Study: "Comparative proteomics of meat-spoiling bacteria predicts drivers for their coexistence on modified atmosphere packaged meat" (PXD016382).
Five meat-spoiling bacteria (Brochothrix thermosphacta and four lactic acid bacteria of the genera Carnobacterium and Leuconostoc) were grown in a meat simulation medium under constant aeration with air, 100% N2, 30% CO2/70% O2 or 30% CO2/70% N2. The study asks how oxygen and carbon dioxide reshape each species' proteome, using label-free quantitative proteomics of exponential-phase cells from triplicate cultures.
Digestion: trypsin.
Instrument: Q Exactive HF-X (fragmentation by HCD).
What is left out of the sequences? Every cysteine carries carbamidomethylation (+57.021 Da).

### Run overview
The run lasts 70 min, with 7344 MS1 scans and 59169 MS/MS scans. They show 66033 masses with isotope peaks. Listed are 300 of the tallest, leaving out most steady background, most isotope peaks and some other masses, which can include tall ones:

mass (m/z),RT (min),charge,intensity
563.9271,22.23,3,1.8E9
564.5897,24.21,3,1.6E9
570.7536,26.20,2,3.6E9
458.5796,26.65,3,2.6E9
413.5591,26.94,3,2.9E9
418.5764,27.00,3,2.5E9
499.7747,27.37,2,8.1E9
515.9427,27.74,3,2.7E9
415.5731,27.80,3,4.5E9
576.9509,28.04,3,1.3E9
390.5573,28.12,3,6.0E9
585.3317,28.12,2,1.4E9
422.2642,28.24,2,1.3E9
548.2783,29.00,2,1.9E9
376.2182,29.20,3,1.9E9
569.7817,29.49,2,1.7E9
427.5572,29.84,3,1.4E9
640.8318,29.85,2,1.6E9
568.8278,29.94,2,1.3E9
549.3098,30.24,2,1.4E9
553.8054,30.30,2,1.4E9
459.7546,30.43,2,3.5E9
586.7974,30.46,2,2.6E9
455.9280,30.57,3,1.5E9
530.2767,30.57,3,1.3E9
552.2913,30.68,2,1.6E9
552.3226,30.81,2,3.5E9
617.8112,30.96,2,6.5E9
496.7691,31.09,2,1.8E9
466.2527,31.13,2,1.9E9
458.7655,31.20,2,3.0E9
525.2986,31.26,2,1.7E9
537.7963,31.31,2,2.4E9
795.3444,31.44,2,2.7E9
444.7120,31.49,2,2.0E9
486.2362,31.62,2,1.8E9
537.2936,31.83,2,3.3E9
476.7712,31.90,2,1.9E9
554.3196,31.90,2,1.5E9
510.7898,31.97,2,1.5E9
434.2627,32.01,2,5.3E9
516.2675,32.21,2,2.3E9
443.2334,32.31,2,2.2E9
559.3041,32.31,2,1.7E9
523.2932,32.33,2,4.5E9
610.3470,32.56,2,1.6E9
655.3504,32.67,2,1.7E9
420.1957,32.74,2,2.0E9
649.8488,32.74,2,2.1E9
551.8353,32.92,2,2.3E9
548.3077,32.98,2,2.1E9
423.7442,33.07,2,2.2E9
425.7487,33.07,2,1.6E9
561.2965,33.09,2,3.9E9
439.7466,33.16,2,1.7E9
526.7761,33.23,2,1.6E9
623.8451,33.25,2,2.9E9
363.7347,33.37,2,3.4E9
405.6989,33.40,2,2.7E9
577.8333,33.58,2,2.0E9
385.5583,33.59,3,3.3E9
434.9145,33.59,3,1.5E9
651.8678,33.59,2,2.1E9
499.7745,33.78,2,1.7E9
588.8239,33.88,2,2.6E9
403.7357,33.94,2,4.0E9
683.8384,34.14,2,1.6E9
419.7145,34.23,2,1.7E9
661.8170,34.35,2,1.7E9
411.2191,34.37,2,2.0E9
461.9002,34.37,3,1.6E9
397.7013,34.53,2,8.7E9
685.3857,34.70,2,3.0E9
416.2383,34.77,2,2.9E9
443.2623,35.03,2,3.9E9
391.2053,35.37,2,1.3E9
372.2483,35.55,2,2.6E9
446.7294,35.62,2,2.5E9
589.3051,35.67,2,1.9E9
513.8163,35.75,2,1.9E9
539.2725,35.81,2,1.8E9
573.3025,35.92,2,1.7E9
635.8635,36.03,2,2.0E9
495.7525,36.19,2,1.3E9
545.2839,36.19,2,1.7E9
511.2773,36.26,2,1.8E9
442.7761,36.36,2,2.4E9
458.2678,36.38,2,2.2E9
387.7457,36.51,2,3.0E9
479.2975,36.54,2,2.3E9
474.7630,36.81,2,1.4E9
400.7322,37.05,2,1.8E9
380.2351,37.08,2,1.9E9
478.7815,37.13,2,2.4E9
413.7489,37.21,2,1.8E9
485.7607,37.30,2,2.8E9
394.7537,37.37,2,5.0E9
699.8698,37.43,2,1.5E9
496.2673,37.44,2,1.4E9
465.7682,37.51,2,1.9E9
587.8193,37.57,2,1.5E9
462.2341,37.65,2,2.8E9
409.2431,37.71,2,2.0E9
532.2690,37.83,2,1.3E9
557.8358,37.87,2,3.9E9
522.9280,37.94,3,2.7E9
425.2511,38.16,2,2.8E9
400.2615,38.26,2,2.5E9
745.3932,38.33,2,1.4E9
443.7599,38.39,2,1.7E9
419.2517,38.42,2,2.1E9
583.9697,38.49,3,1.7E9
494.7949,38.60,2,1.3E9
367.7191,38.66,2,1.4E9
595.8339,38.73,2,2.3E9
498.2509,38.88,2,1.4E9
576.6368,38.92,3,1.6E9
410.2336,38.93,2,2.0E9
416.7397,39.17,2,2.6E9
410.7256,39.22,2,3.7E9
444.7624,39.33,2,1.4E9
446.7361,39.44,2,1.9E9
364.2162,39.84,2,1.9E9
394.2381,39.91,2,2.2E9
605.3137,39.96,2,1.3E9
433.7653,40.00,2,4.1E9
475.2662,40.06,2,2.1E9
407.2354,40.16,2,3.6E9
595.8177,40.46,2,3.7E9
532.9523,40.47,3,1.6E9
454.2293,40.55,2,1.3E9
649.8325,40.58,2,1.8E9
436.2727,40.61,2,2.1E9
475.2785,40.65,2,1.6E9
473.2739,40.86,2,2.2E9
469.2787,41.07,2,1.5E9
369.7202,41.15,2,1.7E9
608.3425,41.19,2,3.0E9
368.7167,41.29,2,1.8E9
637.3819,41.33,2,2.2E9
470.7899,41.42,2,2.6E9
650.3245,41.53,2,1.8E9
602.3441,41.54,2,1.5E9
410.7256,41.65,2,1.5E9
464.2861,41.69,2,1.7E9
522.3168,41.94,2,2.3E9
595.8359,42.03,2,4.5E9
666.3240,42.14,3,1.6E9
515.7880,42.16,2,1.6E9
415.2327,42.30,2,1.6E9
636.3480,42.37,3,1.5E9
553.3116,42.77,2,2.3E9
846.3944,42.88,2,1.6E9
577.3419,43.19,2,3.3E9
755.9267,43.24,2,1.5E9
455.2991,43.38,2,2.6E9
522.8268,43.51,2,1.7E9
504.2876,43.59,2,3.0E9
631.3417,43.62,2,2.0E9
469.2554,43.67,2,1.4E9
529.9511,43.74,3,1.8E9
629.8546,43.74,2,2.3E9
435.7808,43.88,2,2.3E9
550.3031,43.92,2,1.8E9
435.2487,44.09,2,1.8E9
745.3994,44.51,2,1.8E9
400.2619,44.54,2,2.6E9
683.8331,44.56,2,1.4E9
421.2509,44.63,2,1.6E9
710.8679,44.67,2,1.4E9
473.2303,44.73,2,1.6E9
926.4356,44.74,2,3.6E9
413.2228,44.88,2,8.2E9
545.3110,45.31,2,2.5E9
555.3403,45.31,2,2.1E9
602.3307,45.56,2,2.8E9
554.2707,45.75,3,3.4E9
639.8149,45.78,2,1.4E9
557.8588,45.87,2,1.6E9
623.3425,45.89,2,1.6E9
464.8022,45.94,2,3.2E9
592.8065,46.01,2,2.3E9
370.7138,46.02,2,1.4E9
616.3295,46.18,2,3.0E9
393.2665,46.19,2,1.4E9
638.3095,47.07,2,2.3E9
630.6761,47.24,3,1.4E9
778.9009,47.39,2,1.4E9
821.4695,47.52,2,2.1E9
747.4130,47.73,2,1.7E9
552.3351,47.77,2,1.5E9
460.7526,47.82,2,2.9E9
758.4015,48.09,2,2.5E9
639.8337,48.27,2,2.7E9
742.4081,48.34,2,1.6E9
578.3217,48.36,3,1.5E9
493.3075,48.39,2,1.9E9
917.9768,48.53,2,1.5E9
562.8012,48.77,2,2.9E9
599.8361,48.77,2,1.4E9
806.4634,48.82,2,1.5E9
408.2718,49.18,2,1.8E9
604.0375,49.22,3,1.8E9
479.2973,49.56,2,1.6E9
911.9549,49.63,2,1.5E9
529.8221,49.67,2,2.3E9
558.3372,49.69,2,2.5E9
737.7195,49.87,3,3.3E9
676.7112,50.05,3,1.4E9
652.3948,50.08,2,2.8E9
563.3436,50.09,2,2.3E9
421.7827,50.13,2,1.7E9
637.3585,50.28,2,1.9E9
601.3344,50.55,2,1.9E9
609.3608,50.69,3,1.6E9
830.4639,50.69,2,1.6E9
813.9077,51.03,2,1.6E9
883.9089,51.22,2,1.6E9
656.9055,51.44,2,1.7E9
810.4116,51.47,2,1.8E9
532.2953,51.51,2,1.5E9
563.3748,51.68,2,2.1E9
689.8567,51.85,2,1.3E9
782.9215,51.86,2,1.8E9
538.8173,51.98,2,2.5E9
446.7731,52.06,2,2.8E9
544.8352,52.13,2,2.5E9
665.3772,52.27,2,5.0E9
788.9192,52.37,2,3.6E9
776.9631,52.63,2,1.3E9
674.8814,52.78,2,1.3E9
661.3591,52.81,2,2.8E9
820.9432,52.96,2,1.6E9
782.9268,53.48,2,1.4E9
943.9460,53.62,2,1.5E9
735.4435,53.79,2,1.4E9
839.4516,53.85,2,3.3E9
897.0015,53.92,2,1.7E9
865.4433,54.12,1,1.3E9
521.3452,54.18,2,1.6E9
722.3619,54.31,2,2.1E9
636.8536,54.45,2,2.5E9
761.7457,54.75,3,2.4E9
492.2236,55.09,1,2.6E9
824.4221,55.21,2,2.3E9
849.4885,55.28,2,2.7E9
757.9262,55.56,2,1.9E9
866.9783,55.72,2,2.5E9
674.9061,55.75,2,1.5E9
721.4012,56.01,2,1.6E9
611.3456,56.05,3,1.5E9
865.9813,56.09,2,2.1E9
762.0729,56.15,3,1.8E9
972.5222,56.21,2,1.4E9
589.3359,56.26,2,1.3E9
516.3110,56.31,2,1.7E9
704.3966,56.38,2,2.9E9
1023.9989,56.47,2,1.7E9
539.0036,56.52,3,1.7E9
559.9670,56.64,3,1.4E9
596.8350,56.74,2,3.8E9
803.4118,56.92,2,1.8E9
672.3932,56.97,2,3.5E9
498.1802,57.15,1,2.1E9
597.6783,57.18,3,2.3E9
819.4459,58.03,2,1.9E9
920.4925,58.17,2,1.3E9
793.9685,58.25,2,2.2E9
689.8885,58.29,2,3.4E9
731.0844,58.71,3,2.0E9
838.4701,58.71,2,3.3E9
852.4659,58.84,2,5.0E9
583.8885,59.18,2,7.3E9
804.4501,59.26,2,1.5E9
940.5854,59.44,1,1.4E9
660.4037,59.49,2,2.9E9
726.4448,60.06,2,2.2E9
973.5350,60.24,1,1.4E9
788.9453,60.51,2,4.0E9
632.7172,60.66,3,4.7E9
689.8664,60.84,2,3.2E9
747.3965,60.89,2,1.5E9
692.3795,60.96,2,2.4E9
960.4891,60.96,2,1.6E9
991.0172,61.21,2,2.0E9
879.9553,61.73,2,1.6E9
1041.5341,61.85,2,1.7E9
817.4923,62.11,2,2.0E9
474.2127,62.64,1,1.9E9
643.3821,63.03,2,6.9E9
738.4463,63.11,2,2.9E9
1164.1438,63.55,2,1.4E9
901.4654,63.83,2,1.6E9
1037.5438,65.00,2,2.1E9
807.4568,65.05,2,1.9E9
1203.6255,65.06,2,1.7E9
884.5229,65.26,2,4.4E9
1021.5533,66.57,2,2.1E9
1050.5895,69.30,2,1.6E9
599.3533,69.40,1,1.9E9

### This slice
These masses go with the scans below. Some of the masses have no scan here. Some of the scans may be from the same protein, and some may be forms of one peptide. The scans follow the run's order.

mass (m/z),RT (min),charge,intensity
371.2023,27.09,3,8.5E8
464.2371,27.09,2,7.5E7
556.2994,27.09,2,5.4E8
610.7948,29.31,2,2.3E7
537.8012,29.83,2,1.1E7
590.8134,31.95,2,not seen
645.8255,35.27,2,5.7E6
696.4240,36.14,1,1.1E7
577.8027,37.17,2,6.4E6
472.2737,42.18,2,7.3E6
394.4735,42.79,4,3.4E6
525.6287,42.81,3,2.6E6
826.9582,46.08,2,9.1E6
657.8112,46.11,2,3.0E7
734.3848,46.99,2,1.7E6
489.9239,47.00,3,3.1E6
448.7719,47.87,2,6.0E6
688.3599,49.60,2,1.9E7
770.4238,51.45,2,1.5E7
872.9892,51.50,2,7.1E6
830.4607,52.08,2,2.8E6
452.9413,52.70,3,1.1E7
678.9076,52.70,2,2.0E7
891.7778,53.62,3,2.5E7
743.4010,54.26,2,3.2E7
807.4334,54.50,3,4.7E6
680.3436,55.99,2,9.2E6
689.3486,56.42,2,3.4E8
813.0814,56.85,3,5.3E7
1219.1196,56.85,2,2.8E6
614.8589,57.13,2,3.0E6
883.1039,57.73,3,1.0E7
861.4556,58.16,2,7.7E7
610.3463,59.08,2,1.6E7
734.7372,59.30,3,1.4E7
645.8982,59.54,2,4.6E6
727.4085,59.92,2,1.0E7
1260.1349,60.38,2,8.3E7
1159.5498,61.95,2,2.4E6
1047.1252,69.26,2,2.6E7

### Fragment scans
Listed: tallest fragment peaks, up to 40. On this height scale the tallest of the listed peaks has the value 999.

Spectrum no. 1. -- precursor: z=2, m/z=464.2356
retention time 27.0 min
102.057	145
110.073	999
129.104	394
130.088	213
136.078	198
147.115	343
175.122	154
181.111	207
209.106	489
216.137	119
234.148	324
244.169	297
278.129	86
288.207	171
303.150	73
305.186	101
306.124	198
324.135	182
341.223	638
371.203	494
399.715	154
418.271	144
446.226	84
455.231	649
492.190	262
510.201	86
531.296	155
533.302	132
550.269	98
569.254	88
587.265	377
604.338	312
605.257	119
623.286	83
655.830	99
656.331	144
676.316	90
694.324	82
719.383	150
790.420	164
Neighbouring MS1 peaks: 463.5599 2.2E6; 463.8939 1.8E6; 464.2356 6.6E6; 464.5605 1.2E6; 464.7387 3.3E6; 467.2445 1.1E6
Match: EGHADLASK (99%)
From: Superoxide dismutase (CNY62_09125, A0A291KH79)
Peak identities:
imm H: 110.073
prec-H2O++: 455.231
y7++: 371.203
internal-HA: 209.106
y1-H2O+: 129.104
y1+: 147.115
y2+: 234.148
y6+: 604.338
b5-H2O+: 492.190
y1-NH3+: 130.088
internal-HA-CO: 181.111
b3-H2O+: 306.124
b3+: 324.135
y8++: 399.715
a1+: 102.057
y4+: 418.271
y5+: 533.302
y2-H2O+: 216.137
y3+: 305.186
b7-H2O+: 676.316
b5+: 510.201
b6+: 623.286
b7+: 694.324

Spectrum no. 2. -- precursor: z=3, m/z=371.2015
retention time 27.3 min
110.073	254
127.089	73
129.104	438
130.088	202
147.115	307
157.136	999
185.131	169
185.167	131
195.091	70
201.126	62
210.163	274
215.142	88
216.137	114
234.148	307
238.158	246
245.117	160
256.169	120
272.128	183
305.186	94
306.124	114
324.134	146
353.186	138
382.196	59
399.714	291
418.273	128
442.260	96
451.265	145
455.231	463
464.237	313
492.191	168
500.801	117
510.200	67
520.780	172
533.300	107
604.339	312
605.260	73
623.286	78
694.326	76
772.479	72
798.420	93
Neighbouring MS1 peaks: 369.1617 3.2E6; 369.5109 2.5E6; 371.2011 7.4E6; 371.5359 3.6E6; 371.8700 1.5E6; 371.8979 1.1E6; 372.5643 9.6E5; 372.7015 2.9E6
Against scan 1, this peptide measures about 184.13 Da heavier. The two peak together, so the shorter may have broken off the longer in the ion source. Shared peaks include scan 1's y1+, y2+, y3+, y4+, y5+, y6+ and y8++. Shifted by that mass: scan 1's b5+ to 694.326 (b7+ here).
Match: ALEGHADLASK (99%)
From: Superoxide dismutase (CNY62_09125, A0A291KH79)
Peak identities:
a2+: 157.136
y9-H2O++: 455.231
y1-H2O+: 129.104
y9++: 464.237
y6+: 604.339
y1+: 147.115
y2+: 234.148
y8++: 399.714
imm H: 110.073
y1-NH3+: 130.088
y10++: 520.780
b2+: 185.131
internal-EGH: 324.134
b4-H2O+: 353.186
y4+: 418.273
internal-EGH-H2O: 306.124
y2-H2O+: 216.137
y5+: 533.300
y3+: 305.186
y8+: 798.420
b7+: 694.326
internal-GH: 195.091
y4-NH3++: 201.126

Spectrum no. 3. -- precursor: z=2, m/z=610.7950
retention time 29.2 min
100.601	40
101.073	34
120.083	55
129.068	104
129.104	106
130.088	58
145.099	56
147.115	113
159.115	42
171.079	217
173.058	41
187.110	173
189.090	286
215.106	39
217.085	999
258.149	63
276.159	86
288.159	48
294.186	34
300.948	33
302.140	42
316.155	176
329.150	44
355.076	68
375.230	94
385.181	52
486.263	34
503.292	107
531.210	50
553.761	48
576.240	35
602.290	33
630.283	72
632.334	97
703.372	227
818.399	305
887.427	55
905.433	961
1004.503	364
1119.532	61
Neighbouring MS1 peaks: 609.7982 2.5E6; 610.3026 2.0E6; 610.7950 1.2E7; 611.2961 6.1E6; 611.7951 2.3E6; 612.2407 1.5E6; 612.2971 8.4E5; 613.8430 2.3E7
Match: TDVSDAEQVEK (99%)
From: a variant or close relative of Bacilysin biosynthesis oxidoreductase (bacC, A0A2X0QAQ0)
Peak identities:
b2+: 217.085
y8+: 905.433
y9+: 1004.503
y7+: 818.399
a2+: 189.090
y6+: 703.372
b3+: 316.155
internal-VS: 187.110
y1+: 147.115
y4+: 503.292
y1-H2O+: 129.104
y5+: 632.334
y3+: 375.230
y2+: 276.159
y2-H2O+: 258.149
y10+: 1119.532
y1-NH3+: 130.088
y8-H2O+: 887.427
b4-H2O+: 385.181
a3+: 288.159
internal-AEQ: 329.150
internal-DVS: 302.140
internal-VS-CO: 159.115
internal-DV: 215.106
imm Q: 101.073
y4-NH3+: 486.263

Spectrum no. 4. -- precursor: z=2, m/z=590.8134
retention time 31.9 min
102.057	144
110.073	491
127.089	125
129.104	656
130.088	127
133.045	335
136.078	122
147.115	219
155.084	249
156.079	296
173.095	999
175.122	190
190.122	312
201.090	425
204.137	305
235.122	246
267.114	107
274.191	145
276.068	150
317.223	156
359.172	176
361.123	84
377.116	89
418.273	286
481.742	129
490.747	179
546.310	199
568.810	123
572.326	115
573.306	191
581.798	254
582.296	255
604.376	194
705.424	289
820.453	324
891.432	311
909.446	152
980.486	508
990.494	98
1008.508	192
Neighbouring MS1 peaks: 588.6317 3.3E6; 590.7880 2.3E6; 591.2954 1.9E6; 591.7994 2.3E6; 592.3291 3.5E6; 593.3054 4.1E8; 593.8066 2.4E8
Match: TVAAM[Oxidation]TATAQ[Deamidated]AK (15%) / TVAAM[Oxidation]TATAQAK with an M+1 precursor (10%)
A deamidated peptide is hard to tell from a heavier isotope of the unmodified one.
From: Acetylornithine aminotransferase (argD, A0A2X0QKM2), if the peptide is right
Peak identities (first sequence):
y10+: 980.486
y9-H2O+: 891.432
prec-H2O++ 13C: 582.296
prec-H2O++: 581.798
y1+: 147.115
y10++: 490.747
y9+: 909.446
y10-H2O++: 481.742
y1-NH3+: 130.088

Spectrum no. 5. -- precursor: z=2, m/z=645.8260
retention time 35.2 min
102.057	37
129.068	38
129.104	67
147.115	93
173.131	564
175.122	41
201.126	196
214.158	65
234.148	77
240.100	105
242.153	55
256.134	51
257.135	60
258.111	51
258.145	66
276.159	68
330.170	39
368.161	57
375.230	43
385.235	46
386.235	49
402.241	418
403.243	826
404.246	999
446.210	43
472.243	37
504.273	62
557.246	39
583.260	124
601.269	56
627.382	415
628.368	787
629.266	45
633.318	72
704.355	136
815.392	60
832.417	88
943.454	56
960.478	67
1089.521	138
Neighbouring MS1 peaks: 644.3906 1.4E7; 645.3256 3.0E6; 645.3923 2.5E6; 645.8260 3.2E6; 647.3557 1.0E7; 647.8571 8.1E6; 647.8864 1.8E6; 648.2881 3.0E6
Match: TDVRDAEQ[Deamidated]VEK (85%)
From: Bacilysin biosynthesis oxidoreductase (bacC, A0A2X0QAQ0)
Peak identities:
y6+: 704.355
y1+: 147.115
y5+: 633.318
y2+: 276.159
y1-H2O+: 129.104
y2-H2O+: 258.145
y4+: 504.273
y3+: 375.230
imm E: 102.057

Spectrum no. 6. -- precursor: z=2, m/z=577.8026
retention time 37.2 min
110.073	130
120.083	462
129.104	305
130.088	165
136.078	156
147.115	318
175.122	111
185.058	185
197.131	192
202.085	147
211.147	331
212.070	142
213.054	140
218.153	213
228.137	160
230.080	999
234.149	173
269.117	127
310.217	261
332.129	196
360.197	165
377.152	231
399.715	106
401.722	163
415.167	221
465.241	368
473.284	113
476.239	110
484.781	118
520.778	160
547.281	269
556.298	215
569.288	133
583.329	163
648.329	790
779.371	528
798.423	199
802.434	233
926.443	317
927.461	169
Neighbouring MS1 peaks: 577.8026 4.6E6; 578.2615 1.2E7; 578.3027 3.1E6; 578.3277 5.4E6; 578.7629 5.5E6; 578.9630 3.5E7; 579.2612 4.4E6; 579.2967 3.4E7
Against scan 2, the neutral mass is about 43.01 Da heavier. The peaks in common include that scan's y1+, y2+, y8+, y8++ and y10++. Shifted by that mass: scan 2's b2+ to 228.137.
Match: [Carbamyl]-ALEGHADLASK (85%)
From: Superoxide dismutase (CNY62_09125, A0A291KH79)
Peak identities:
y1+: 147.115
y1-H2O+: 129.104
y8+: 798.423
y2+: 234.149
y9+: 927.461
y1-NH3+: 130.088
b2+: 228.137
y10++: 520.778
prec-NH3++: 569.288
imm H: 110.073
y8++: 399.715

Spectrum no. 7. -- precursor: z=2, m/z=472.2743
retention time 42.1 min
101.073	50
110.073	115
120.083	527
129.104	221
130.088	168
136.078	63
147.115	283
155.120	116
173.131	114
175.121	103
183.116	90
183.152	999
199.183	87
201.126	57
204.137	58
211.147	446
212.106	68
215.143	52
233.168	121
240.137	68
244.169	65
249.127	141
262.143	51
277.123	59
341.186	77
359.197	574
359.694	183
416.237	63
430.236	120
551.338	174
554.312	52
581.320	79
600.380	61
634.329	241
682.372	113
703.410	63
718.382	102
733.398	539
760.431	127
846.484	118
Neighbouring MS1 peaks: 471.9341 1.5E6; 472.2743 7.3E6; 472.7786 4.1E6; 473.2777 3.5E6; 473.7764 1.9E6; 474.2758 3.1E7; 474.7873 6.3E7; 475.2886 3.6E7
Match: PIVGFAPDK (99%)
From: NrdH-redoxin (BTBSAS_210026, A0A1D2L9A2)
Peak identities:
a2+: 183.152
y3+: 359.197
y7+: 733.398
imm F: 120.083
b2+: 211.147
y1+: 147.115
y6+: 634.329
y1-H2O+: 129.104
y1-NH3+: 130.088
y4+: 430.236
y8+: 846.484
y3-H2O+: 341.186
y2+: 262.143

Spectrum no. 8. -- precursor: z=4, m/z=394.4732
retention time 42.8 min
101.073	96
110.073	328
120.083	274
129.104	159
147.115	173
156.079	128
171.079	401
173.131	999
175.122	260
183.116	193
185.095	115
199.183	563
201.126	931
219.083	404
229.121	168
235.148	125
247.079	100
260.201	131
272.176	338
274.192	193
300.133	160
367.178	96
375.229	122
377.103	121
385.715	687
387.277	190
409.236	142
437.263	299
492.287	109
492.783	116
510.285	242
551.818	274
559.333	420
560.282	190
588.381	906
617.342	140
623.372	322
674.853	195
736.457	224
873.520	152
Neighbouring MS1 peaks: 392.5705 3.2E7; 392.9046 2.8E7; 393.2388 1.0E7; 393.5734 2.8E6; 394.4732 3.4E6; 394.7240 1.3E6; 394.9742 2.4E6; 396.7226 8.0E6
Match: LIDMTQHLLTHPR (99%)
From: Pur operon repressor (purR, A0A1D2KF66)
Peak identities:
a2+: 199.183
y2+: 272.176
imm H: 110.073
y5+: 623.372
y7++: 437.263
y9++: 551.818
y1+: 175.122
y4+: 510.285
y6+: 736.457
y11++: 674.853
y7+: 873.520
y3+: 409.236
y10++: 617.342
y8-NH3++: 492.783
y8-H2O++: 492.287
internal-TQH: 367.178
imm Q: 101.073

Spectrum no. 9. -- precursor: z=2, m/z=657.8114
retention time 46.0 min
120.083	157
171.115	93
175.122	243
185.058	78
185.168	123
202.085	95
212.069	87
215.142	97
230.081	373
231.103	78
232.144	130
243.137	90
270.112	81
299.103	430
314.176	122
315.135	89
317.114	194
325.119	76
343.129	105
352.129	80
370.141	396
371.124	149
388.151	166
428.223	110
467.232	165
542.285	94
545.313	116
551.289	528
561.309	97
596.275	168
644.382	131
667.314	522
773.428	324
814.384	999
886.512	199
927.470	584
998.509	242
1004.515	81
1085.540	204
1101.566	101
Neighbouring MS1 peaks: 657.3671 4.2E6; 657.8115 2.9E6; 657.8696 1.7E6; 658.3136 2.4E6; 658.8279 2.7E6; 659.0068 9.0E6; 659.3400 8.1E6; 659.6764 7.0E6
Match: DNSALFAEYER (99%)
From: HTH cro/C1-type domain-containing protein (BTBSAS_10123, A0A1D2LX34)
Peak identities:
y6+: 814.384
y7+: 927.470
y5+: 667.314
b3-H2O+: 299.103
b4-H2O+: 370.141
b2+: 230.081
y1+: 175.122
y8+: 998.509
y9+: 1085.540
b3+: 317.114
y4+: 596.275
b4+: 388.151
y3+: 467.232
imm F: 120.083
b4-NH3+: 371.124
a2+: 202.085
b2-H2O+: 212.069
Apparently also in the isolation window: LGEQIEVEIQR, charge 2, m/z 657.37; its peaks: b2+ 171.115, b4+ 428.223, y4+ 545.313, y5+ 644.382, y6+ 773.428, y7+ 886.512

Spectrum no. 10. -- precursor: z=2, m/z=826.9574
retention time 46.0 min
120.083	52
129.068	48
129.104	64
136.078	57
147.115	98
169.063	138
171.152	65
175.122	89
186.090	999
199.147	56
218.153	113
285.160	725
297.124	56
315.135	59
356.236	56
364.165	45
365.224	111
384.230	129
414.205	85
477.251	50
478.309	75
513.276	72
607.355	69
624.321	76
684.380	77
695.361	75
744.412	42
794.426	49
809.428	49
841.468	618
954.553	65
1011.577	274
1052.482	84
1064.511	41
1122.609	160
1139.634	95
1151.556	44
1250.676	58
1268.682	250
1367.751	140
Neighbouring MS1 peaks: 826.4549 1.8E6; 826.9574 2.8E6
Match: GQVVEQGLPHELFAK with an M+1 precursor (99%)
From: Thiol reductant ABC exporter subunit CydD (cydD, A0A1D2KGK7)
Peak identities:
b2+: 186.090
b3+: 285.160
y7+: 841.468
y9+: 1011.577
y11+: 1268.682
y10-NH3+: 1122.609
y12+: 1367.751
b2-NH3+: 169.063
b4+: 384.230
y2+: 218.153
y3+: 365.224
y1+: 147.115
y10+: 1139.634
internal-VEQG: 414.205
y12++: 684.380
internal-PHELF: 624.321
y4+: 478.309
internal-PHELFA: 695.361
b5+: 513.276
y5+: 607.355
y8+: 954.553
internal-VV-CO: 171.152
y1-H2O+: 129.104
internal-EQG: 315.135
y11-H2O+: 1250.676
internal-VV: 199.147
a4+: 356.236
internal-EQG-H2O: 297.124
imm F: 120.083
internal-LPHE: 477.251
internal-PHE: 364.165
y6+: 744.412

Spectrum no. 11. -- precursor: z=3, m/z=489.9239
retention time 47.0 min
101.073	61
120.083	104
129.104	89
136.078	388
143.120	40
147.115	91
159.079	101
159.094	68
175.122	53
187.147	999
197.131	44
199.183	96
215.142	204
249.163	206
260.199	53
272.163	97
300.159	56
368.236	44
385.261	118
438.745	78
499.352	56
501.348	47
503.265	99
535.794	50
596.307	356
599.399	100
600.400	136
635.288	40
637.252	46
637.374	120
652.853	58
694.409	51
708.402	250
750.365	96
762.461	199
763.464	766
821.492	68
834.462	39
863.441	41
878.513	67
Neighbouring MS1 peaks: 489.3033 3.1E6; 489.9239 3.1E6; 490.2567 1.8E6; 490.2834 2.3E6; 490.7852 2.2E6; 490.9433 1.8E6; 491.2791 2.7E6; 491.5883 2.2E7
Match: YLWEYVEGRPR (99%)
From: DNA-3-methyladenine glycosylase (BTBSAS_110034, A0A1D2JX38)
Peak identities:
imm Y: 136.078
y9++: 596.307
a2+: 249.163
y8++: 503.265
y7++: 438.745
imm W: 159.094
y10++: 652.853
y1+: 175.122

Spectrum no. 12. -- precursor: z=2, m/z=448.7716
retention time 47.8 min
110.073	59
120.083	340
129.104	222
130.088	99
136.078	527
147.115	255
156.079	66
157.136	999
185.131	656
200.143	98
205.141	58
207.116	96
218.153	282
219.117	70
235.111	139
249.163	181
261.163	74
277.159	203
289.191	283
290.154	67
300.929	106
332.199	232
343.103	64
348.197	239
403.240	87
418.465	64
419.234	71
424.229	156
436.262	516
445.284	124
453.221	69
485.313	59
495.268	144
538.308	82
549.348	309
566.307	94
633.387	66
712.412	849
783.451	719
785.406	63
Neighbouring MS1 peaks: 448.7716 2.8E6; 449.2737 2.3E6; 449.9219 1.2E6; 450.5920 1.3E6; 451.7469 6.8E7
Match: IAYLFAAK (99%)
From: Thiol reductant ABC exporter subunit CydD (cydD, A0A1D2KGK7)
Peak identities:
a2+: 157.136
y6+: 712.412
y7+: 783.451
b2+: 185.131
imm Y: 136.078
y4+: 436.262
imm F: 120.083
y5+: 549.348
y3+: 289.191
y2+: 218.153
y1+: 147.115
b3+: 348.197
internal-LFA: 332.199
y1-H2O+: 129.104
internal-YL: 277.159
internal-YL-CO: 249.163
internal-YLF: 424.229
internal-AYLF: 495.268
internal-AY: 235.111
y1-NH3+: 130.088
y2-H2O+: 200.143
internal-AY-CO: 207.116
internal-LFAA: 403.240
internal-LF: 261.163
y4-NH3+: 419.234
internal-FA: 219.117
internal-FAA: 290.154

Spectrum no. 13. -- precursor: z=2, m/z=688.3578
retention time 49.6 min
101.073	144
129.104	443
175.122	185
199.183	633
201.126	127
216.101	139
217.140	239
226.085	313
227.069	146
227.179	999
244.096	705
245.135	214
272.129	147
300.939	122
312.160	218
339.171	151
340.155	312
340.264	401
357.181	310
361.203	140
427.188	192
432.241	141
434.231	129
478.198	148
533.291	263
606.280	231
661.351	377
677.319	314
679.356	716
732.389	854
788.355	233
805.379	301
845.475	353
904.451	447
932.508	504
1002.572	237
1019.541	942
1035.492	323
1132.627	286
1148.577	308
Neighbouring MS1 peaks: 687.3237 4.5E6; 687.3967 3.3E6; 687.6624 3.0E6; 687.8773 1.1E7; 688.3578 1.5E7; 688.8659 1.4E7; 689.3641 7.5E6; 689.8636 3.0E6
Match: QDISSLAQTAWR (90%)
From: Thiol reductant ABC exporter subunit CydD (cydD, A0A1D2KGK7)
Peak identities:
y9+: 1019.541
y6+: 732.389
prec-H2O++: 679.356
b2+: 244.096
y8+: 932.508
y5+: 661.351
y7+: 845.475
b2-H2O+: 226.085
b3-NH3+: 340.155
b3+: 357.181
y10+: 1132.627
y4+: 533.291
b4-NH3+: 427.188
y1+: 175.122
b3-H2O+: 339.171
b2-NH3+: 227.069
a1+: 101.073
y3+: 432.241
y2+: 361.203
a2+: 216.101
internal-IS: 201.126
Apparently also in the isolation window: ILLMVQAGDATDK, charge 2, m/z 687.88; its peaks: b2+ 227.179, b3+ 340.264, y4+ 434.231, y6+ 606.280, y7+ 677.319, y8+ 805.379, y9+ 904.451, y10+ 1035.492, y11+ 1148.577

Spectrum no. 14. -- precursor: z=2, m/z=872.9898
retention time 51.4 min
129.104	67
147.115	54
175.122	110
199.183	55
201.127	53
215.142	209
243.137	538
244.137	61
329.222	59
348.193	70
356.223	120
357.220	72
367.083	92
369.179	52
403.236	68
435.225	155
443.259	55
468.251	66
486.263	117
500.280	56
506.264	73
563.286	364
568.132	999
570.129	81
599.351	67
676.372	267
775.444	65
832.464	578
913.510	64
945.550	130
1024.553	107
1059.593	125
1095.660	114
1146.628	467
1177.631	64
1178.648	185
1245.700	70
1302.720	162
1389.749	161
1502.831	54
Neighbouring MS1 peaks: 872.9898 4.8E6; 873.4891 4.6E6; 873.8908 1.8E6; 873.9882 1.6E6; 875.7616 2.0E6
Match: IELSGVSNIGVIGASGSGK (99%)
From: Thiol reductant ABC exporter subunit CydD (cydD, A0A1D2KGK7)
Peak identities:
y10+: 832.464
b2+: 243.137
y13+: 1146.628
y7+: 563.286
y8+: 676.372
a2+: 215.142
y15+: 1302.720
y16+: 1389.749
y5+: 435.225
y11+: 945.550
y12+: 1059.593
b3+: 356.223
y6+: 506.264
internal-LSGV: 357.220
y14+: 1245.700
y4+: 348.193
y1-H2O+: 129.104
b6+: 599.351
y9+: 775.444
b9+: 913.510
b5+: 500.280
b4+: 443.259
y17+: 1502.831
y1+: 147.115
internal-LS: 201.127

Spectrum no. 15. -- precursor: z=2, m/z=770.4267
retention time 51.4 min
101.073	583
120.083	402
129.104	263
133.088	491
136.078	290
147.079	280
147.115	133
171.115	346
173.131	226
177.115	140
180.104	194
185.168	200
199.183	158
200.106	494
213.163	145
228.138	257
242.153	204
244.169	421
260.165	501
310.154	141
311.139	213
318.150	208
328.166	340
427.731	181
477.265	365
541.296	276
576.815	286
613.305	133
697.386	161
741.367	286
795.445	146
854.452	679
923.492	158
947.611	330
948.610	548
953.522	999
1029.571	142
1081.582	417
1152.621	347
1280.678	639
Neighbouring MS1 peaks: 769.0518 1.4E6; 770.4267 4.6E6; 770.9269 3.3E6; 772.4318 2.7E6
Match: KGTYYQLVQAQLGA (99%)
From: Thiol reductant ABC exporter subunit CydD (cydD, A0A1D2KGK7)
Peak identities:
b8+: 953.522
b7+: 854.452
b11+: 1280.678
imm Q: 101.073
y3+: 260.165
internal-QA: 200.106
b9+: 1081.582
b8++: 477.265
b10+: 1152.621
internal-LG: 171.115
internal-QAQ: 328.166
imm Y: 136.078
b10++: 576.815
b6+: 741.367
y2+: 147.079
b9++: 541.296
internal-VQ: 228.138
y3-H2O+: 242.153
internal-LV-CO: 185.168
b7++: 427.731
b12++: 697.386
internal-LV: 213.163
b5+: 613.305

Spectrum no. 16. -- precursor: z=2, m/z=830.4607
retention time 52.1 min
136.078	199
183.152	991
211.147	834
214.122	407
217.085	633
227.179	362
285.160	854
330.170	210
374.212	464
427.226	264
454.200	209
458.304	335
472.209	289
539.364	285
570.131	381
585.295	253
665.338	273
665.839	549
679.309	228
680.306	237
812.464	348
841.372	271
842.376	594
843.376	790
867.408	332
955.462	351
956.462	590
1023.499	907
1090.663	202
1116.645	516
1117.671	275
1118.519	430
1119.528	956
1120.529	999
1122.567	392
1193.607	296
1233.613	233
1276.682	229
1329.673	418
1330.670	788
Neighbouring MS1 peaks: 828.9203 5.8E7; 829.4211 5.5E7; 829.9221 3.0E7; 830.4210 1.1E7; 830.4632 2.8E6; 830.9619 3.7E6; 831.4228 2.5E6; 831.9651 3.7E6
Match: VNAVCPGYIDTPLIK (90%)
From: Bacilysin biosynthesis oxidoreductase (bacC, A0A2X0QAQ0)
Peak identities:
b3+: 285.160
b8-H2O+: 843.376
b9-H2O+: 956.462
y10+: 1116.645
b2+: 214.122
b7-H2O+: 680.306
y11+: 1276.682
imm Y: 136.078

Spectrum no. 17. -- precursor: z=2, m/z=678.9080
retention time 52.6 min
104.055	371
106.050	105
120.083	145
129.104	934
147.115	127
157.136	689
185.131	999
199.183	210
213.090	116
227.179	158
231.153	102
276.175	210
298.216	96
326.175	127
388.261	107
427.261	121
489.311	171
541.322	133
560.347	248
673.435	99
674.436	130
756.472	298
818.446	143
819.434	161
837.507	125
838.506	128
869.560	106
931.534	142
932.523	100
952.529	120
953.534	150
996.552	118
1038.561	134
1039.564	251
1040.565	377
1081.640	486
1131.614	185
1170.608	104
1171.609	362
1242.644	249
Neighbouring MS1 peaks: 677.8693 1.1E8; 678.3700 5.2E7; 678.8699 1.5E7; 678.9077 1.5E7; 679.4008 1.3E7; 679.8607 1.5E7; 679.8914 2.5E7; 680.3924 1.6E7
Match: KFPDLPIIATGGK (90%)
From: Hydrolase (BTBSAS_300013, A0A1D2KFI1)
Peak identities:
y1-H2O+: 129.104
y11+: 1081.640
y8+: 756.472
b2+: 276.175
imm F: 120.083
y11++: 541.322
y1+: 147.115
y9+: 869.560
Apparently also in the isolation window: IAMSDYIATLQK, charge 2, m/z 677.37; its peaks: b2+ 185.131, y3+ 388.261, y4+ 489.311, y5+ 560.347, y6+ 673.435, y9+ 1038.561

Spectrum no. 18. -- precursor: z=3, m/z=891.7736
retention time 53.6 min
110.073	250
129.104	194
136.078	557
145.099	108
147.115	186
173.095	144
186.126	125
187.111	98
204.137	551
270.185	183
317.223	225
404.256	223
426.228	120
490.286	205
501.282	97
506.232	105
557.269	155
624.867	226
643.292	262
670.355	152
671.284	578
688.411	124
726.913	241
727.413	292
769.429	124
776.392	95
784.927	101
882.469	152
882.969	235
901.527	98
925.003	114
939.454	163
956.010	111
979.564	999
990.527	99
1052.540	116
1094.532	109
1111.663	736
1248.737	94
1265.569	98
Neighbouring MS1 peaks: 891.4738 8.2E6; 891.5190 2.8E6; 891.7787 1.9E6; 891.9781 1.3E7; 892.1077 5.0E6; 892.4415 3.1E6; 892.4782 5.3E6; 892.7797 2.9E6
Match: ATYDNEMASVAAEQNVPIVLMHNR (90%)
From: Dihydropteroate synthase (folP, A0A1D2M0A4)
Peak identities:
y8+: 979.564
imm Y: 136.078
imm H: 110.073
y8++: 490.286
y4+: 557.269
y5+: 670.355
b2+: 173.095
y6+: 769.429
y3+: 426.228
y17++: 925.003
a2+: 145.099
y18++: 990.527
Apparently also in the isolation window: DVDGFHPINVGNLSIGK, charge 2, m/z 891.48; its peaks: y1+ 147.115, y2+ 204.137, y3+ 317.223, y4+ 404.256, b6+ 671.284, y7+ 688.411, y9+ 901.527, y11+ 1111.663

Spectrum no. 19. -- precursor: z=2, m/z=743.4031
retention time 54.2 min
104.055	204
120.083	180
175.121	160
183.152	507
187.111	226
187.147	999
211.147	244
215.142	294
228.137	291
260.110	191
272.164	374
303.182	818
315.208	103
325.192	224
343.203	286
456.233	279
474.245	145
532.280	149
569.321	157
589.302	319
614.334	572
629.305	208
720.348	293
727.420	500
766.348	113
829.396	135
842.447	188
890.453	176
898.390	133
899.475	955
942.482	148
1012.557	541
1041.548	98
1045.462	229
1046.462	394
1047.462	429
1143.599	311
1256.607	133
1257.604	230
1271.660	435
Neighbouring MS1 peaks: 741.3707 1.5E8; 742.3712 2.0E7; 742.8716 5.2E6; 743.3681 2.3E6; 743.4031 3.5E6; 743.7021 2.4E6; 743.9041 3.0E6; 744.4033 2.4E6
Match: TIGAMLGDLPVDQR (99%)
From: Dihydropteroate synthase (folP, A0A1D2M0A4)
Peak identities:
a2+: 187.147
y8+: 899.475
y2+: 303.182
y5+: 614.334
y9+: 1012.557
internal-LP-CO: 183.152
y6+: 727.420
y12+: 1271.660
b3+: 272.164
y10+: 1143.599
b2+: 215.142
b4+: 343.203
b5-H2O+: 456.233
internal-LP: 211.147
b4-H2O+: 325.192
imm M: 104.055
internal-GAM: 260.110
y7+: 842.447
y1+: 175.121
b6-H2O+: 569.321
b5+: 474.245
a4+: 315.208
Apparently also in the isolation window: DVSFEVDKGDFVGIMGPSGSGK, charge 3, m/z 743.37; its peaks: y6+ 532.280, y7+ 589.302, y8+ 720.348, y10+ 890.453

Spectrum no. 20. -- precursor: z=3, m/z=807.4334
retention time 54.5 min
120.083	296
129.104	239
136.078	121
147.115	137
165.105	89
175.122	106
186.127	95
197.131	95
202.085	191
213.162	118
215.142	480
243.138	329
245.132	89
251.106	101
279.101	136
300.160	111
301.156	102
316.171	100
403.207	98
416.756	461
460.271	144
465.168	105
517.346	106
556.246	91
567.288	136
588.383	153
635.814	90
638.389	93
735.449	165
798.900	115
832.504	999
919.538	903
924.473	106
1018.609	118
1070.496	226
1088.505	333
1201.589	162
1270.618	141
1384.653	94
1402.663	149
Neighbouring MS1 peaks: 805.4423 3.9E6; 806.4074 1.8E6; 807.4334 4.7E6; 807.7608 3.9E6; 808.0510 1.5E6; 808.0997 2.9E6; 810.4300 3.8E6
Match: EIIYTHSDEISNVSPFASIVAK (90%)
From: DNA-3-methyladenine glycosylase (BTBSAS_110034, A0A1D2JX38)
Peak identities:
y8+: 832.504
y9+: 919.538
a2+: 215.142
y8++: 416.756
b9+: 1088.505
b2+: 243.138
imm F: 120.083
y1-H2O+: 129.104
b9-H2O+: 1070.496
internal-SN: 202.085
y7+: 735.449
b10+: 1201.589
y6+: 588.383
b12+: 1402.663
y9++: 460.271
b11-H2O+: 1270.618
y1+: 147.115
imm Y: 136.078
y10+: 1018.609
internal-IV: 213.162
y5+: 517.346
internal-SNV: 301.156
internal-PFA: 316.171
b12-H2O+: 1384.653
b11-H2O++: 635.814
internal-PF: 245.132

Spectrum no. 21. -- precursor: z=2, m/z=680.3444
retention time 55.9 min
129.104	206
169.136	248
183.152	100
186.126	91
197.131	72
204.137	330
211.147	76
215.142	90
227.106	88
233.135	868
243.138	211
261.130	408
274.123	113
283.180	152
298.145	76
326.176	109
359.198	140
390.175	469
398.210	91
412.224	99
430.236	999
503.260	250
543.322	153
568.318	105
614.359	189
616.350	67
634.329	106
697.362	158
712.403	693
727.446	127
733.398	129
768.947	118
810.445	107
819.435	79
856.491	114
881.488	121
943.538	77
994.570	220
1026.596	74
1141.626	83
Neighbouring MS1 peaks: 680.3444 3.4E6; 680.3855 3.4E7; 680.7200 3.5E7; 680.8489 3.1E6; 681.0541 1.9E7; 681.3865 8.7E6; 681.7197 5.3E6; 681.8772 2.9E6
Match: D[Dehydrated]GFDPIVGFAPDK (20%) / DGFD[Dehydrated]PIVGFAPDK (20%)
Positional isomers that this scan does not fully resolve.
From: NrdH-redoxin (BTBSAS_210026, A0A1D2L9A2), if the peptide is right
Peak identities (first sequence):
y4+: 430.236
y1-H2O+: 129.104
y3+: 359.198
y7+: 733.398
a3+: 274.123
internal-DPI: 326.176
y6+: 634.329
y4-H2O+: 412.224
y9+: 943.538

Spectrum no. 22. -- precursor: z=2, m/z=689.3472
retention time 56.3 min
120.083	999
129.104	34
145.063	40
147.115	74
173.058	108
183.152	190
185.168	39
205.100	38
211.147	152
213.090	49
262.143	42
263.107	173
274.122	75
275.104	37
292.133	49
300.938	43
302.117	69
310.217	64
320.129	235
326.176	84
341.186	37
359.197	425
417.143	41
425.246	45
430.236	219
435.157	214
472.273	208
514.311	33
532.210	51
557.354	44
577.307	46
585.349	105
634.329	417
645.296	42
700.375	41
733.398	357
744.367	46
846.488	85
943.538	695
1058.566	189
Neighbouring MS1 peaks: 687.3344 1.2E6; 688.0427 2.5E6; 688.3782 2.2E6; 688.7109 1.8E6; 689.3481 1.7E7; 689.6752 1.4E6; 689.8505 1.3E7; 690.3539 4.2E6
Compared with scan 7, the neutral mass is about 434.15 Da heavier. Shared peaks include that scan's y1+, y2+, y3+, y4+, y6+, y7+ and y8+. Shifted by that mass: scan 7's b2+ to 645.296 (b6+ here).
Match: DGFDPIVGFAPDK (99%)
From: NrdH-redoxin (BTBSAS_210026, A0A1D2L9A2)
Peak identities:
imm F: 120.083
y9+: 943.538
y3+: 359.197
y6+: 634.329
y7+: 733.398
b3+: 320.129
y4+: 430.236
b4+: 435.157
y9++: 472.273
internal-PI-CO: 183.152
y10+: 1058.566
internal-FD: 263.107
internal-PI: 211.147
b2+: 173.058
internal-PIVGFA: 585.349
y8+: 846.488
internal-DPI: 326.176
y1+: 147.115
b3-H2O+: 302.117
internal-PIV: 310.217
b5+: 532.210
internal-DP: 213.090
a3+: 292.133
y5+: 577.307
b7+: 744.367
internal-DPIV: 425.246
b6+: 645.296
y2+: 262.143
b4-H2O+: 417.143
a2+: 145.063
internal-GF: 205.100
y3-H2O+: 341.186
y1-H2O+: 129.104
internal-PIVGF: 514.311

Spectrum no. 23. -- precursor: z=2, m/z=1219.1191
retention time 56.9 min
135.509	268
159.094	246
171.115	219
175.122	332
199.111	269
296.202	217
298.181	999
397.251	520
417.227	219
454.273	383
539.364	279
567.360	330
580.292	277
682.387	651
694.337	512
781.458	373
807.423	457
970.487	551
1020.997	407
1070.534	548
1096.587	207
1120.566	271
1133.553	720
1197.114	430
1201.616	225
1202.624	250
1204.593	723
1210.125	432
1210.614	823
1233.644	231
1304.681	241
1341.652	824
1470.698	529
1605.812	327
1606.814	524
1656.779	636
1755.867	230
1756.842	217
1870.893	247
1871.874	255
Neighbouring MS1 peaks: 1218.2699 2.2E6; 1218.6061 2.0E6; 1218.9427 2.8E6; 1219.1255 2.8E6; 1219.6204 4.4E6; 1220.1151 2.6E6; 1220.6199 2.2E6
Match: TPVVGIDVWEHAYYLNYQNR (99%)
From: Superoxide dismutase (CNY62_09125, A0A291KH79)
Peak identities:
b3+: 298.181
y10+: 1341.652
prec-NH3++: 1210.614
y9+: 1204.593
y8+: 1133.553
b7+: 682.387
y12+: 1656.779
y7+: 970.487
y17++: 1070.534
y11+: 1470.698
b4+: 397.251
y5+: 694.337
y6+: 807.423
y16++: 1020.997
b5+: 454.273
b8+: 781.458
y1+: 175.122
b6+: 567.360
a6+: 539.364
y4+: 580.292
b2+: 199.111
y14+: 1870.893
imm W: 159.094
b12+: 1304.681
b11+: 1233.644
a2+: 171.115
y3+: 417.227
internal-PVV: 296.202
b10+: 1096.587

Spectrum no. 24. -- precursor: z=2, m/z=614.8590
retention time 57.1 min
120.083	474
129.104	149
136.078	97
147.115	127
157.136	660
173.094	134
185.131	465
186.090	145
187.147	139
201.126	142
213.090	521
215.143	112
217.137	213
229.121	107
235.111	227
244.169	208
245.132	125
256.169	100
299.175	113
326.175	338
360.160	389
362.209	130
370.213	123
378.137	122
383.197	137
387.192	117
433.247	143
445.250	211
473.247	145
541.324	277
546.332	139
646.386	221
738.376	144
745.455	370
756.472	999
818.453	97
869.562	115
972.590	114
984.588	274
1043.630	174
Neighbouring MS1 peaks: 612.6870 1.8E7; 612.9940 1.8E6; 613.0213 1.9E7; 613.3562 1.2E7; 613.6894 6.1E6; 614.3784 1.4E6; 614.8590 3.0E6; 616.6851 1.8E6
Against scan 17, this peptide measures about 128.10 Da lighter. Recurring here: that scan's y1+, y8+, y9+ and y11++.
Match: FPDLPIIATGGK (99%)
From: Hydrolase (BTBSAS_300013, A0A1D2KFI1)
Peak identities:
y8+: 756.472
imm F: 120.083
b3+: 360.160
internal-PDL: 326.175
y11++: 541.324
y10+: 984.588
a2+: 217.137
a4+: 445.250
y1-H2O+: 129.104
b4+: 473.247
y5+: 433.247
y6+: 546.332
y4+: 362.209
y1+: 147.115
b2+: 245.132
y9+: 869.562
Apparently also in the isolation window: AIANIVSEVIAK, charge 2, m/z 614.38; its peaks: b2+ 185.131, b3+ 256.169, b4+ 370.213, y6+ 646.386, y7+ 745.455, y9+ 972.590, y10+ 1043.630

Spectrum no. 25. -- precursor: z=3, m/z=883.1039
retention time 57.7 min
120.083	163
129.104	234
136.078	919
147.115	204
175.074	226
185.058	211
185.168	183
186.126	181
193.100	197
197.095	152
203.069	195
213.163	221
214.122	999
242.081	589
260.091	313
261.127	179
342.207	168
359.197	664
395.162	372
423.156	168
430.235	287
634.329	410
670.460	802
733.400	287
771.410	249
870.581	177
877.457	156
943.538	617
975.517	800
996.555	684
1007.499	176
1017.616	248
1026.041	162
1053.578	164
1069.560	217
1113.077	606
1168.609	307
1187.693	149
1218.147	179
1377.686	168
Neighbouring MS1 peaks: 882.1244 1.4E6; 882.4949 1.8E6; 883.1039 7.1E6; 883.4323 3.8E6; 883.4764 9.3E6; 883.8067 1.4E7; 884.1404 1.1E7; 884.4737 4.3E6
Against scan 22, the neutral mass is about 1269.61 Da heavier. The peaks in common include that scan's y1+, y3+, y4+, y6+, y7+ and y9+.
Match: DSGYSSTPVTFKDGFDPIVGFAPDK (99%)
From: NrdH-redoxin (BTBSAS_210026, A0A1D2L9A2)
Peak identities:
imm Y: 136.078
y18++: 975.517
y3+: 359.197
y9+: 943.538
y21++: 1113.077
b3-H2O+: 242.081
y6+: 634.329
a4+: 395.162
b3+: 260.091
y4+: 430.235
y7+: 733.400
y1-H2O+: 129.104
a2+: 175.074
internal-IV: 213.163
y20++: 1069.560
b2-H2O+: 185.058
y1+: 147.115
b2+: 203.069
internal-IV-CO: 185.168
b19++: 1007.499
y13+: 1377.686
b4+: 423.156
imm F: 120.083
y19++: 1026.041
y16++: 877.457

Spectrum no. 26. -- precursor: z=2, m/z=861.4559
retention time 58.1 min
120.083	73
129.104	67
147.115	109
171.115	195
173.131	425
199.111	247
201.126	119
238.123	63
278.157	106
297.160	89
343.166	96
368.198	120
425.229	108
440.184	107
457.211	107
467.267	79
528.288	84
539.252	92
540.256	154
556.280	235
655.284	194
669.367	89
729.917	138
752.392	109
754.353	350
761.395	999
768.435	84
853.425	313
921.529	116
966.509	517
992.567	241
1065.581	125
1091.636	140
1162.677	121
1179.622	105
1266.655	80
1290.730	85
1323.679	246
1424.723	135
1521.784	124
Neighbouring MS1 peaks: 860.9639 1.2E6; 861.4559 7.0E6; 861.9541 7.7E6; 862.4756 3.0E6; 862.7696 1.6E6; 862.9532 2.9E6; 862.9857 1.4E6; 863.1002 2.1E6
Match: SLPTGSNVLVVDDFMK (99%)
From: Pur operon repressor (purR, A0A1D2KF66)
Peak identities:
y14++: 761.395
y8+: 966.509
a2+: 173.131
y6+: 754.353
y7+: 853.425
internal-PT: 199.111
y12+: 1323.679
internal-PTGSNV: 556.280
internal-PT-CO: 171.115
y5+: 655.284
y4+: 540.256
y13+: 1424.723
y9+: 1065.581
y14+: 1521.784
b2+: 201.126
y1+: 147.115
y14-H2O++: 752.392
y3+: 425.229
internal-PTGSN: 457.211
y2+: 278.157
y10+: 1179.622
internal-PTGS: 343.166
y11+: 1266.655
imm F: 120.083
y1-H2O+: 129.104
Apparently also in the isolation window: YTPAGAAVATFTLAVNR, charge 2, m/z 861.98; its peaks: y8+ 921.529, y9+ 992.567, y10+ 1091.636, y11+ 1162.677, y13+ 1290.730

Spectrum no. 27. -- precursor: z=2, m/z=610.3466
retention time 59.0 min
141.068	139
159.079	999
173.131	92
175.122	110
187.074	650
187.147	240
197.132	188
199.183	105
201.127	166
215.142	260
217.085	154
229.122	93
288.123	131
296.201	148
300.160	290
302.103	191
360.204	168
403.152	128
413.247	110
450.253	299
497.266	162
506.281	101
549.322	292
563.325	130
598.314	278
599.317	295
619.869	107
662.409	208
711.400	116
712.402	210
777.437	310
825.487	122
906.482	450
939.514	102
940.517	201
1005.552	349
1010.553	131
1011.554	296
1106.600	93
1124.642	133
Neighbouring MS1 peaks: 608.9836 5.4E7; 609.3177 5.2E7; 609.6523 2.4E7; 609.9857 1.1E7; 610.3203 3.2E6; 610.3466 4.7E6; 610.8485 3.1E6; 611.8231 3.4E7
Match: LTVEDLVAFGR (99%)
From: Petrobactin iron-siderophore ABC transporter (ATP-binding protein) (pbtP, A0A2X0S956)
Peak identities:
y8+: 906.482
y9+: 1005.552
y7+: 777.437
y4+: 450.253
y5+: 549.322
b2+: 215.142
a2+: 187.147
y6+: 662.409
b2-H2O+: 197.132
b3-H2O+: 296.201
y1+: 175.122
y10+: 1106.600

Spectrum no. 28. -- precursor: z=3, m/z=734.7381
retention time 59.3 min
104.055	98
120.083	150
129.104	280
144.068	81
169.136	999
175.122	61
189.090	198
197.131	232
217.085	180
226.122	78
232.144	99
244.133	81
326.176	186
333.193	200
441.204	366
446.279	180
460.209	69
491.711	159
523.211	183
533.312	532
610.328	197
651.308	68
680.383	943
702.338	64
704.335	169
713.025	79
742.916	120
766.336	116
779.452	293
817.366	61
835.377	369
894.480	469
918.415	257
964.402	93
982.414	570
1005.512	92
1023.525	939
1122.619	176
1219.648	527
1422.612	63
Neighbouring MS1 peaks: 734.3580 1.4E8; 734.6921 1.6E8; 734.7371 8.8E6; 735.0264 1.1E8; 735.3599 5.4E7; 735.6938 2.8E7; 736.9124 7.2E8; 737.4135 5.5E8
Match: no confident match

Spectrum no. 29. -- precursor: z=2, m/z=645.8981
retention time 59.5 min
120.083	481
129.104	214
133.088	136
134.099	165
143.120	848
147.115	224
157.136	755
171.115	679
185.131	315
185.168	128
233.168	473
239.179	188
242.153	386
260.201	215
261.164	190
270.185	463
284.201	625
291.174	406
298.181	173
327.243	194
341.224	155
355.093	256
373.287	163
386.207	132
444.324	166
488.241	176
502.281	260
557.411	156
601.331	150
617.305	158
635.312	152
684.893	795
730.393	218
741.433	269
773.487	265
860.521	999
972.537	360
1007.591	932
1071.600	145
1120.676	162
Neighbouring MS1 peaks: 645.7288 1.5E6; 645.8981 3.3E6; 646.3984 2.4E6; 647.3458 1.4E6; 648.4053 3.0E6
Match: GIIFSTDIAIIK (99%)
From: Hydrolase (BTBSAS_300013, A0A1D2KFI1)
Peak identities:
y8+: 860.521
y9+: 1007.591
a2+: 143.120
internal-IA-CO: 157.136
b2+: 171.115
b3+: 284.201
imm F: 120.083
internal-IF-CO: 233.168
internal-IA: 185.131
y7+: 773.487
y1+: 147.115
y2+: 260.201
y1-H2O+: 129.104
internal-IF: 261.164
y4+: 444.324
y3+: 373.287
y10+: 1120.676
y5+: 557.411

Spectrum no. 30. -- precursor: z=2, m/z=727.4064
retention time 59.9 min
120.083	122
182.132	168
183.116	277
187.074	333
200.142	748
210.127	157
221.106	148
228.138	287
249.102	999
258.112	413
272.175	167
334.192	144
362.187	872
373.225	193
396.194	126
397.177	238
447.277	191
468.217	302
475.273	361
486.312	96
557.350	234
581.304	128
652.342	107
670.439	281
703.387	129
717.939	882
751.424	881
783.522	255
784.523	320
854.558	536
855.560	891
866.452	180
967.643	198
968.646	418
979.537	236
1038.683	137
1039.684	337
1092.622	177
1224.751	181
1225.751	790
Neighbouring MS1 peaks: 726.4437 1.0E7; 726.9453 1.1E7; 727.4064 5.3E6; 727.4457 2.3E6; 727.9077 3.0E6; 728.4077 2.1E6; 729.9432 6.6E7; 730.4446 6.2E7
Match: [Gln->pyro-Glu]-QHIILDPGFGFVK (90%)
From: Dihydropteroate synthase (folP, A0A1D2M0A4)
Peak identities:
b2+: 249.102
y7+: 751.424
b3+: 362.187
b4+: 475.273
y9+: 979.537
a4+: 447.277
y8+: 866.452
y10+: 1092.622
a2+: 221.106
a3+: 334.192
b6+: 703.387
imm F: 120.083
Apparently also in the isolation window: QVGEAIAILALTPR, charge 2, m/z 726.44; its peaks: b2+ 228.138, y2+ 272.175, y3+ 373.225, y4+ 486.312, y5+ 557.350, y7+ 783.522, y8+ 854.558, y9+ 967.643, y10+ 1038.683, y12+ 1224.751

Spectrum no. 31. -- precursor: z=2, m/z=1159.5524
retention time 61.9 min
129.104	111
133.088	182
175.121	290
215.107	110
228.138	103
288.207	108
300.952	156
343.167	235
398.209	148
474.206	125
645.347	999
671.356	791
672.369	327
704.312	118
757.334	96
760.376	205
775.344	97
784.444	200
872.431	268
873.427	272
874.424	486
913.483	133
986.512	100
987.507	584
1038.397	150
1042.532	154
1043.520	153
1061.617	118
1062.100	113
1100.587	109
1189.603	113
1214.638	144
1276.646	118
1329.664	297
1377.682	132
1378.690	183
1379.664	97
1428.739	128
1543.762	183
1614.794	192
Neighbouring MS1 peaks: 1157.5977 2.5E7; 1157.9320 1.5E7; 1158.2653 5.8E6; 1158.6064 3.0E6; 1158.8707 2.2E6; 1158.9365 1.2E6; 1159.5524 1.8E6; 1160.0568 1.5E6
Match: DVAGMTEADVDNILNDPEMIR (99%)
From: DNA-3-methyladenine glycosylase (BTBSAS_110034, A0A1D2JX38)
Peak identities:
y5+: 645.347
y8+: 987.507
y7+: 874.424
y11+: 1329.664
y1+: 175.121
y15++: 872.431
b4+: 343.167
y6+: 760.376
y14+: 1614.794
y13+: 1543.762
y10+: 1214.638
y12+: 1428.739
b5+: 474.206
b7+: 704.312
b2+: 215.107
y9+: 1100.587
y2+: 288.207
internal-NI: 228.138
b8+: 775.344
b8-H2O+: 757.334

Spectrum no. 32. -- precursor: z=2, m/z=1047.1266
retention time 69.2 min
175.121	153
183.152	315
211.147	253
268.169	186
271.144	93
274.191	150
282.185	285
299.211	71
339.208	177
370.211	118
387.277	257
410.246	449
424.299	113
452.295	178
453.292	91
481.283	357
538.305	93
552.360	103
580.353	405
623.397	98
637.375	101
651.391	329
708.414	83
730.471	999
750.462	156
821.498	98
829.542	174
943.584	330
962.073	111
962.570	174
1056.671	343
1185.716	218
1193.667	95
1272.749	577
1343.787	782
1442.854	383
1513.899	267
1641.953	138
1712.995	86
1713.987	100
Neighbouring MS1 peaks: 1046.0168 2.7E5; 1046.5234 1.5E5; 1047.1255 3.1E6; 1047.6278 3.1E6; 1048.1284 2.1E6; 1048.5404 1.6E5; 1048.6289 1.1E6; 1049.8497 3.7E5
Match: GIPIAQAVASELNVPFVIVR (99%)
From: Pur operon repressor (purR, A0A1D2KF66)
Peak identities:
y6+: 730.471
y12+: 1343.787
y11+: 1272.749
internal-PIAQ: 410.246
b6+: 580.353
y13+: 1442.854
internal-PIAQA: 481.283
y9+: 1056.671
y8+: 943.584
b7+: 651.391
internal-IP-CO: 183.152
internal-PIA: 282.185
y14+: 1513.899
y3+: 387.277
internal-IP: 211.147
y10+: 1185.716
b3+: 268.169
b5+: 452.295
y18++ 13C: 962.570
y7+: 829.542
b8+: 750.462
y1+: 175.121
y2+: 274.191
y15+: 1641.953
internal-AQAV: 370.211
a5+: 424.299
y18++: 962.073
a6+: 552.360
y16+ 13C: 1713.987
b9+: 821.498
a7+: 623.397
internal-AQA: 271.144
y16+: 1712.995

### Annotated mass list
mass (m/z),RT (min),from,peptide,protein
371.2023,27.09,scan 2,ALEGHADLASK,Superoxide dismutase (A0A291KH79)
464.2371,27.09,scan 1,EGHADLASK,Superoxide dismutase (A0A291KH79)
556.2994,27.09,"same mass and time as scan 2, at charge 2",ALEGHADLASK,Superoxide dismutase (A0A291KH79)
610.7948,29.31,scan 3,TDVSDAEQVEK,a variant or close relative of bacC
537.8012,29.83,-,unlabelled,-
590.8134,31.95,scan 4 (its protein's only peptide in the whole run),TVAAM[Oxidation]TATAQ[Deamidated]AK (only a guess),"argD, if the peptide is right (rests on one peptide)"
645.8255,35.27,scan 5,TDVRDAEQ[Deamidated]VEK,bacC
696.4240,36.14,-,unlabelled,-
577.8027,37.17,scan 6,[Carbamyl]-ALEGHADLASK,Superoxide dismutase (A0A291KH79)
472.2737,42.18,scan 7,PIVGFAPDK,NrdH-redoxin (A0A1D2L9A2)
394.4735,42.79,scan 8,LIDMTQHLLTHPR,purR
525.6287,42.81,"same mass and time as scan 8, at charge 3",LIDMTQHLLTHPR,purR
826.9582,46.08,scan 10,GQVVEQGLPHELFAK with an M+1 precursor,cydD
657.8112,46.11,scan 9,DNSALFAEYER,HTH cro/C1-type domain-containing protein (A0A1D2LX34)
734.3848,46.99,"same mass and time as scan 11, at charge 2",YLWEYVEGRPR,DNA-3-methyladenine glycosylase (A0A1D2JX38)
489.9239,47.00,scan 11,YLWEYVEGRPR,DNA-3-methyladenine glycosylase (A0A1D2JX38)
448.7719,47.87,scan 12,IAYLFAAK,cydD
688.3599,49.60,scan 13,QDISSLAQTAWR,cydD
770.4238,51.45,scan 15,KGTYYQLVQAQLGA,cydD
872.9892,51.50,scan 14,IELSGVSNIGVIGASGSGK,cydD
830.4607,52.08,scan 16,VNAVCPGYIDTPLIK,bacC
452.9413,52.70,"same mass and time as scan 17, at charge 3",KFPDLPIIATGGK,Hydrolase (A0A1D2KFI1)
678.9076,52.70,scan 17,KFPDLPIIATGGK,Hydrolase (A0A1D2KFI1)
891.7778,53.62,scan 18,ATYDNEMASVAAEQNVPIVLMHNR,folP
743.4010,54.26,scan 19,TIGAMLGDLPVDQR,folP
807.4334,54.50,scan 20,EIIYTHSDEISNVSPFASIVAK,DNA-3-methyladenine glycosylase (A0A1D2JX38)
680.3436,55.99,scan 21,D[Dehydrated]GFDPIVGFAPDK (only a guess),"NrdH-redoxin (A0A1D2L9A2), if the peptide is right"
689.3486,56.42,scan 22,DGFDPIVGFAPDK,NrdH-redoxin (A0A1D2L9A2)
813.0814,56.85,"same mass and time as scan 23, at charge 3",TPVVGIDVWEHAYYLNYQNR,Superoxide dismutase (A0A291KH79)
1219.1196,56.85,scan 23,TPVVGIDVWEHAYYLNYQNR,Superoxide dismutase (A0A291KH79)
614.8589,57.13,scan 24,FPDLPIIATGGK,Hydrolase (A0A1D2KFI1)
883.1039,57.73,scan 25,DSGYSSTPVTFKDGFDPIVGFAPDK,NrdH-redoxin (A0A1D2L9A2)
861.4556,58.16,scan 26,SLPTGSNVLVVDDFMK,purR
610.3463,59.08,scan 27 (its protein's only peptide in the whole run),LTVEDLVAFGR,pbtP (rests on one peptide)
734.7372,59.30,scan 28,unlabelled,-
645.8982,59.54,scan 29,GIIFSTDIAIIK,Hydrolase (A0A1D2KFI1)
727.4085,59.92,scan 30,[Gln->pyro-Glu]-QHIILDPGFGFVK,folP
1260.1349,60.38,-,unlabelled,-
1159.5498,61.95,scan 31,DVAGMTEADVDNILNDPEMIR,DNA-3-methyladenine glycosylase (A0A1D2JX38)
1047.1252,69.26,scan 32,GIPIAQAVASELNVPFVIVR,purR

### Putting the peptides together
- Scans 1, 2, 6 and 23: 3 peptides of Superoxide dismutase (CNY62_09125, A0A291KH79). These scans cover residues 43-53 and 159-178 of its 203 residues.
- Scans 3, 5 and 16: 3 peptides of Bacilysin biosynthesis oxidoreductase (bacC, A0A2X0QAQ0) or of its close relatives.
- Scans 7, 22 and 25: 3 peptides of NrdH-redoxin (BTBSAS_210026, A0A1D2L9A2). These scans cover residues 46-70 of its 76 residues. Scan 21 may belong here too.
- Scans 8, 26 and 32: 3 peptides of Pur operon repressor (purR, A0A1D2KF66). These scans cover residues 9-21, 141-160 and 192-207 of its 277 residues.
- Scans 10, 12, 13, 14 and 15: 5 peptides of Thiol reductant ABC exporter subunit CydD (cydD, A0A1D2KGK7). These scans cover residues 76-83, 353-371, 394-405 and 542-570 of its 570 residues.
- Scans 11, 20 and 31: 3 peptides of DNA-3-methyladenine glycosylase (BTBSAS_110034, A0A1D2JX38). These scans cover residues 60-80 and 108-140 of its 172 residues.
- Scans 17, 24 and 29: 3 peptides of Hydrolase (BTBSAS_300013, A0A1D2KFI1). These scans cover residues 42-53 and 175-187 of its 234 residues.
- Scans 18, 19 and 30: 3 peptides of Dihydropteroate synthase (folP, A0A1D2M0A4). These scans cover residues 116-139, 170-182 and 213-226 of its 271 residues.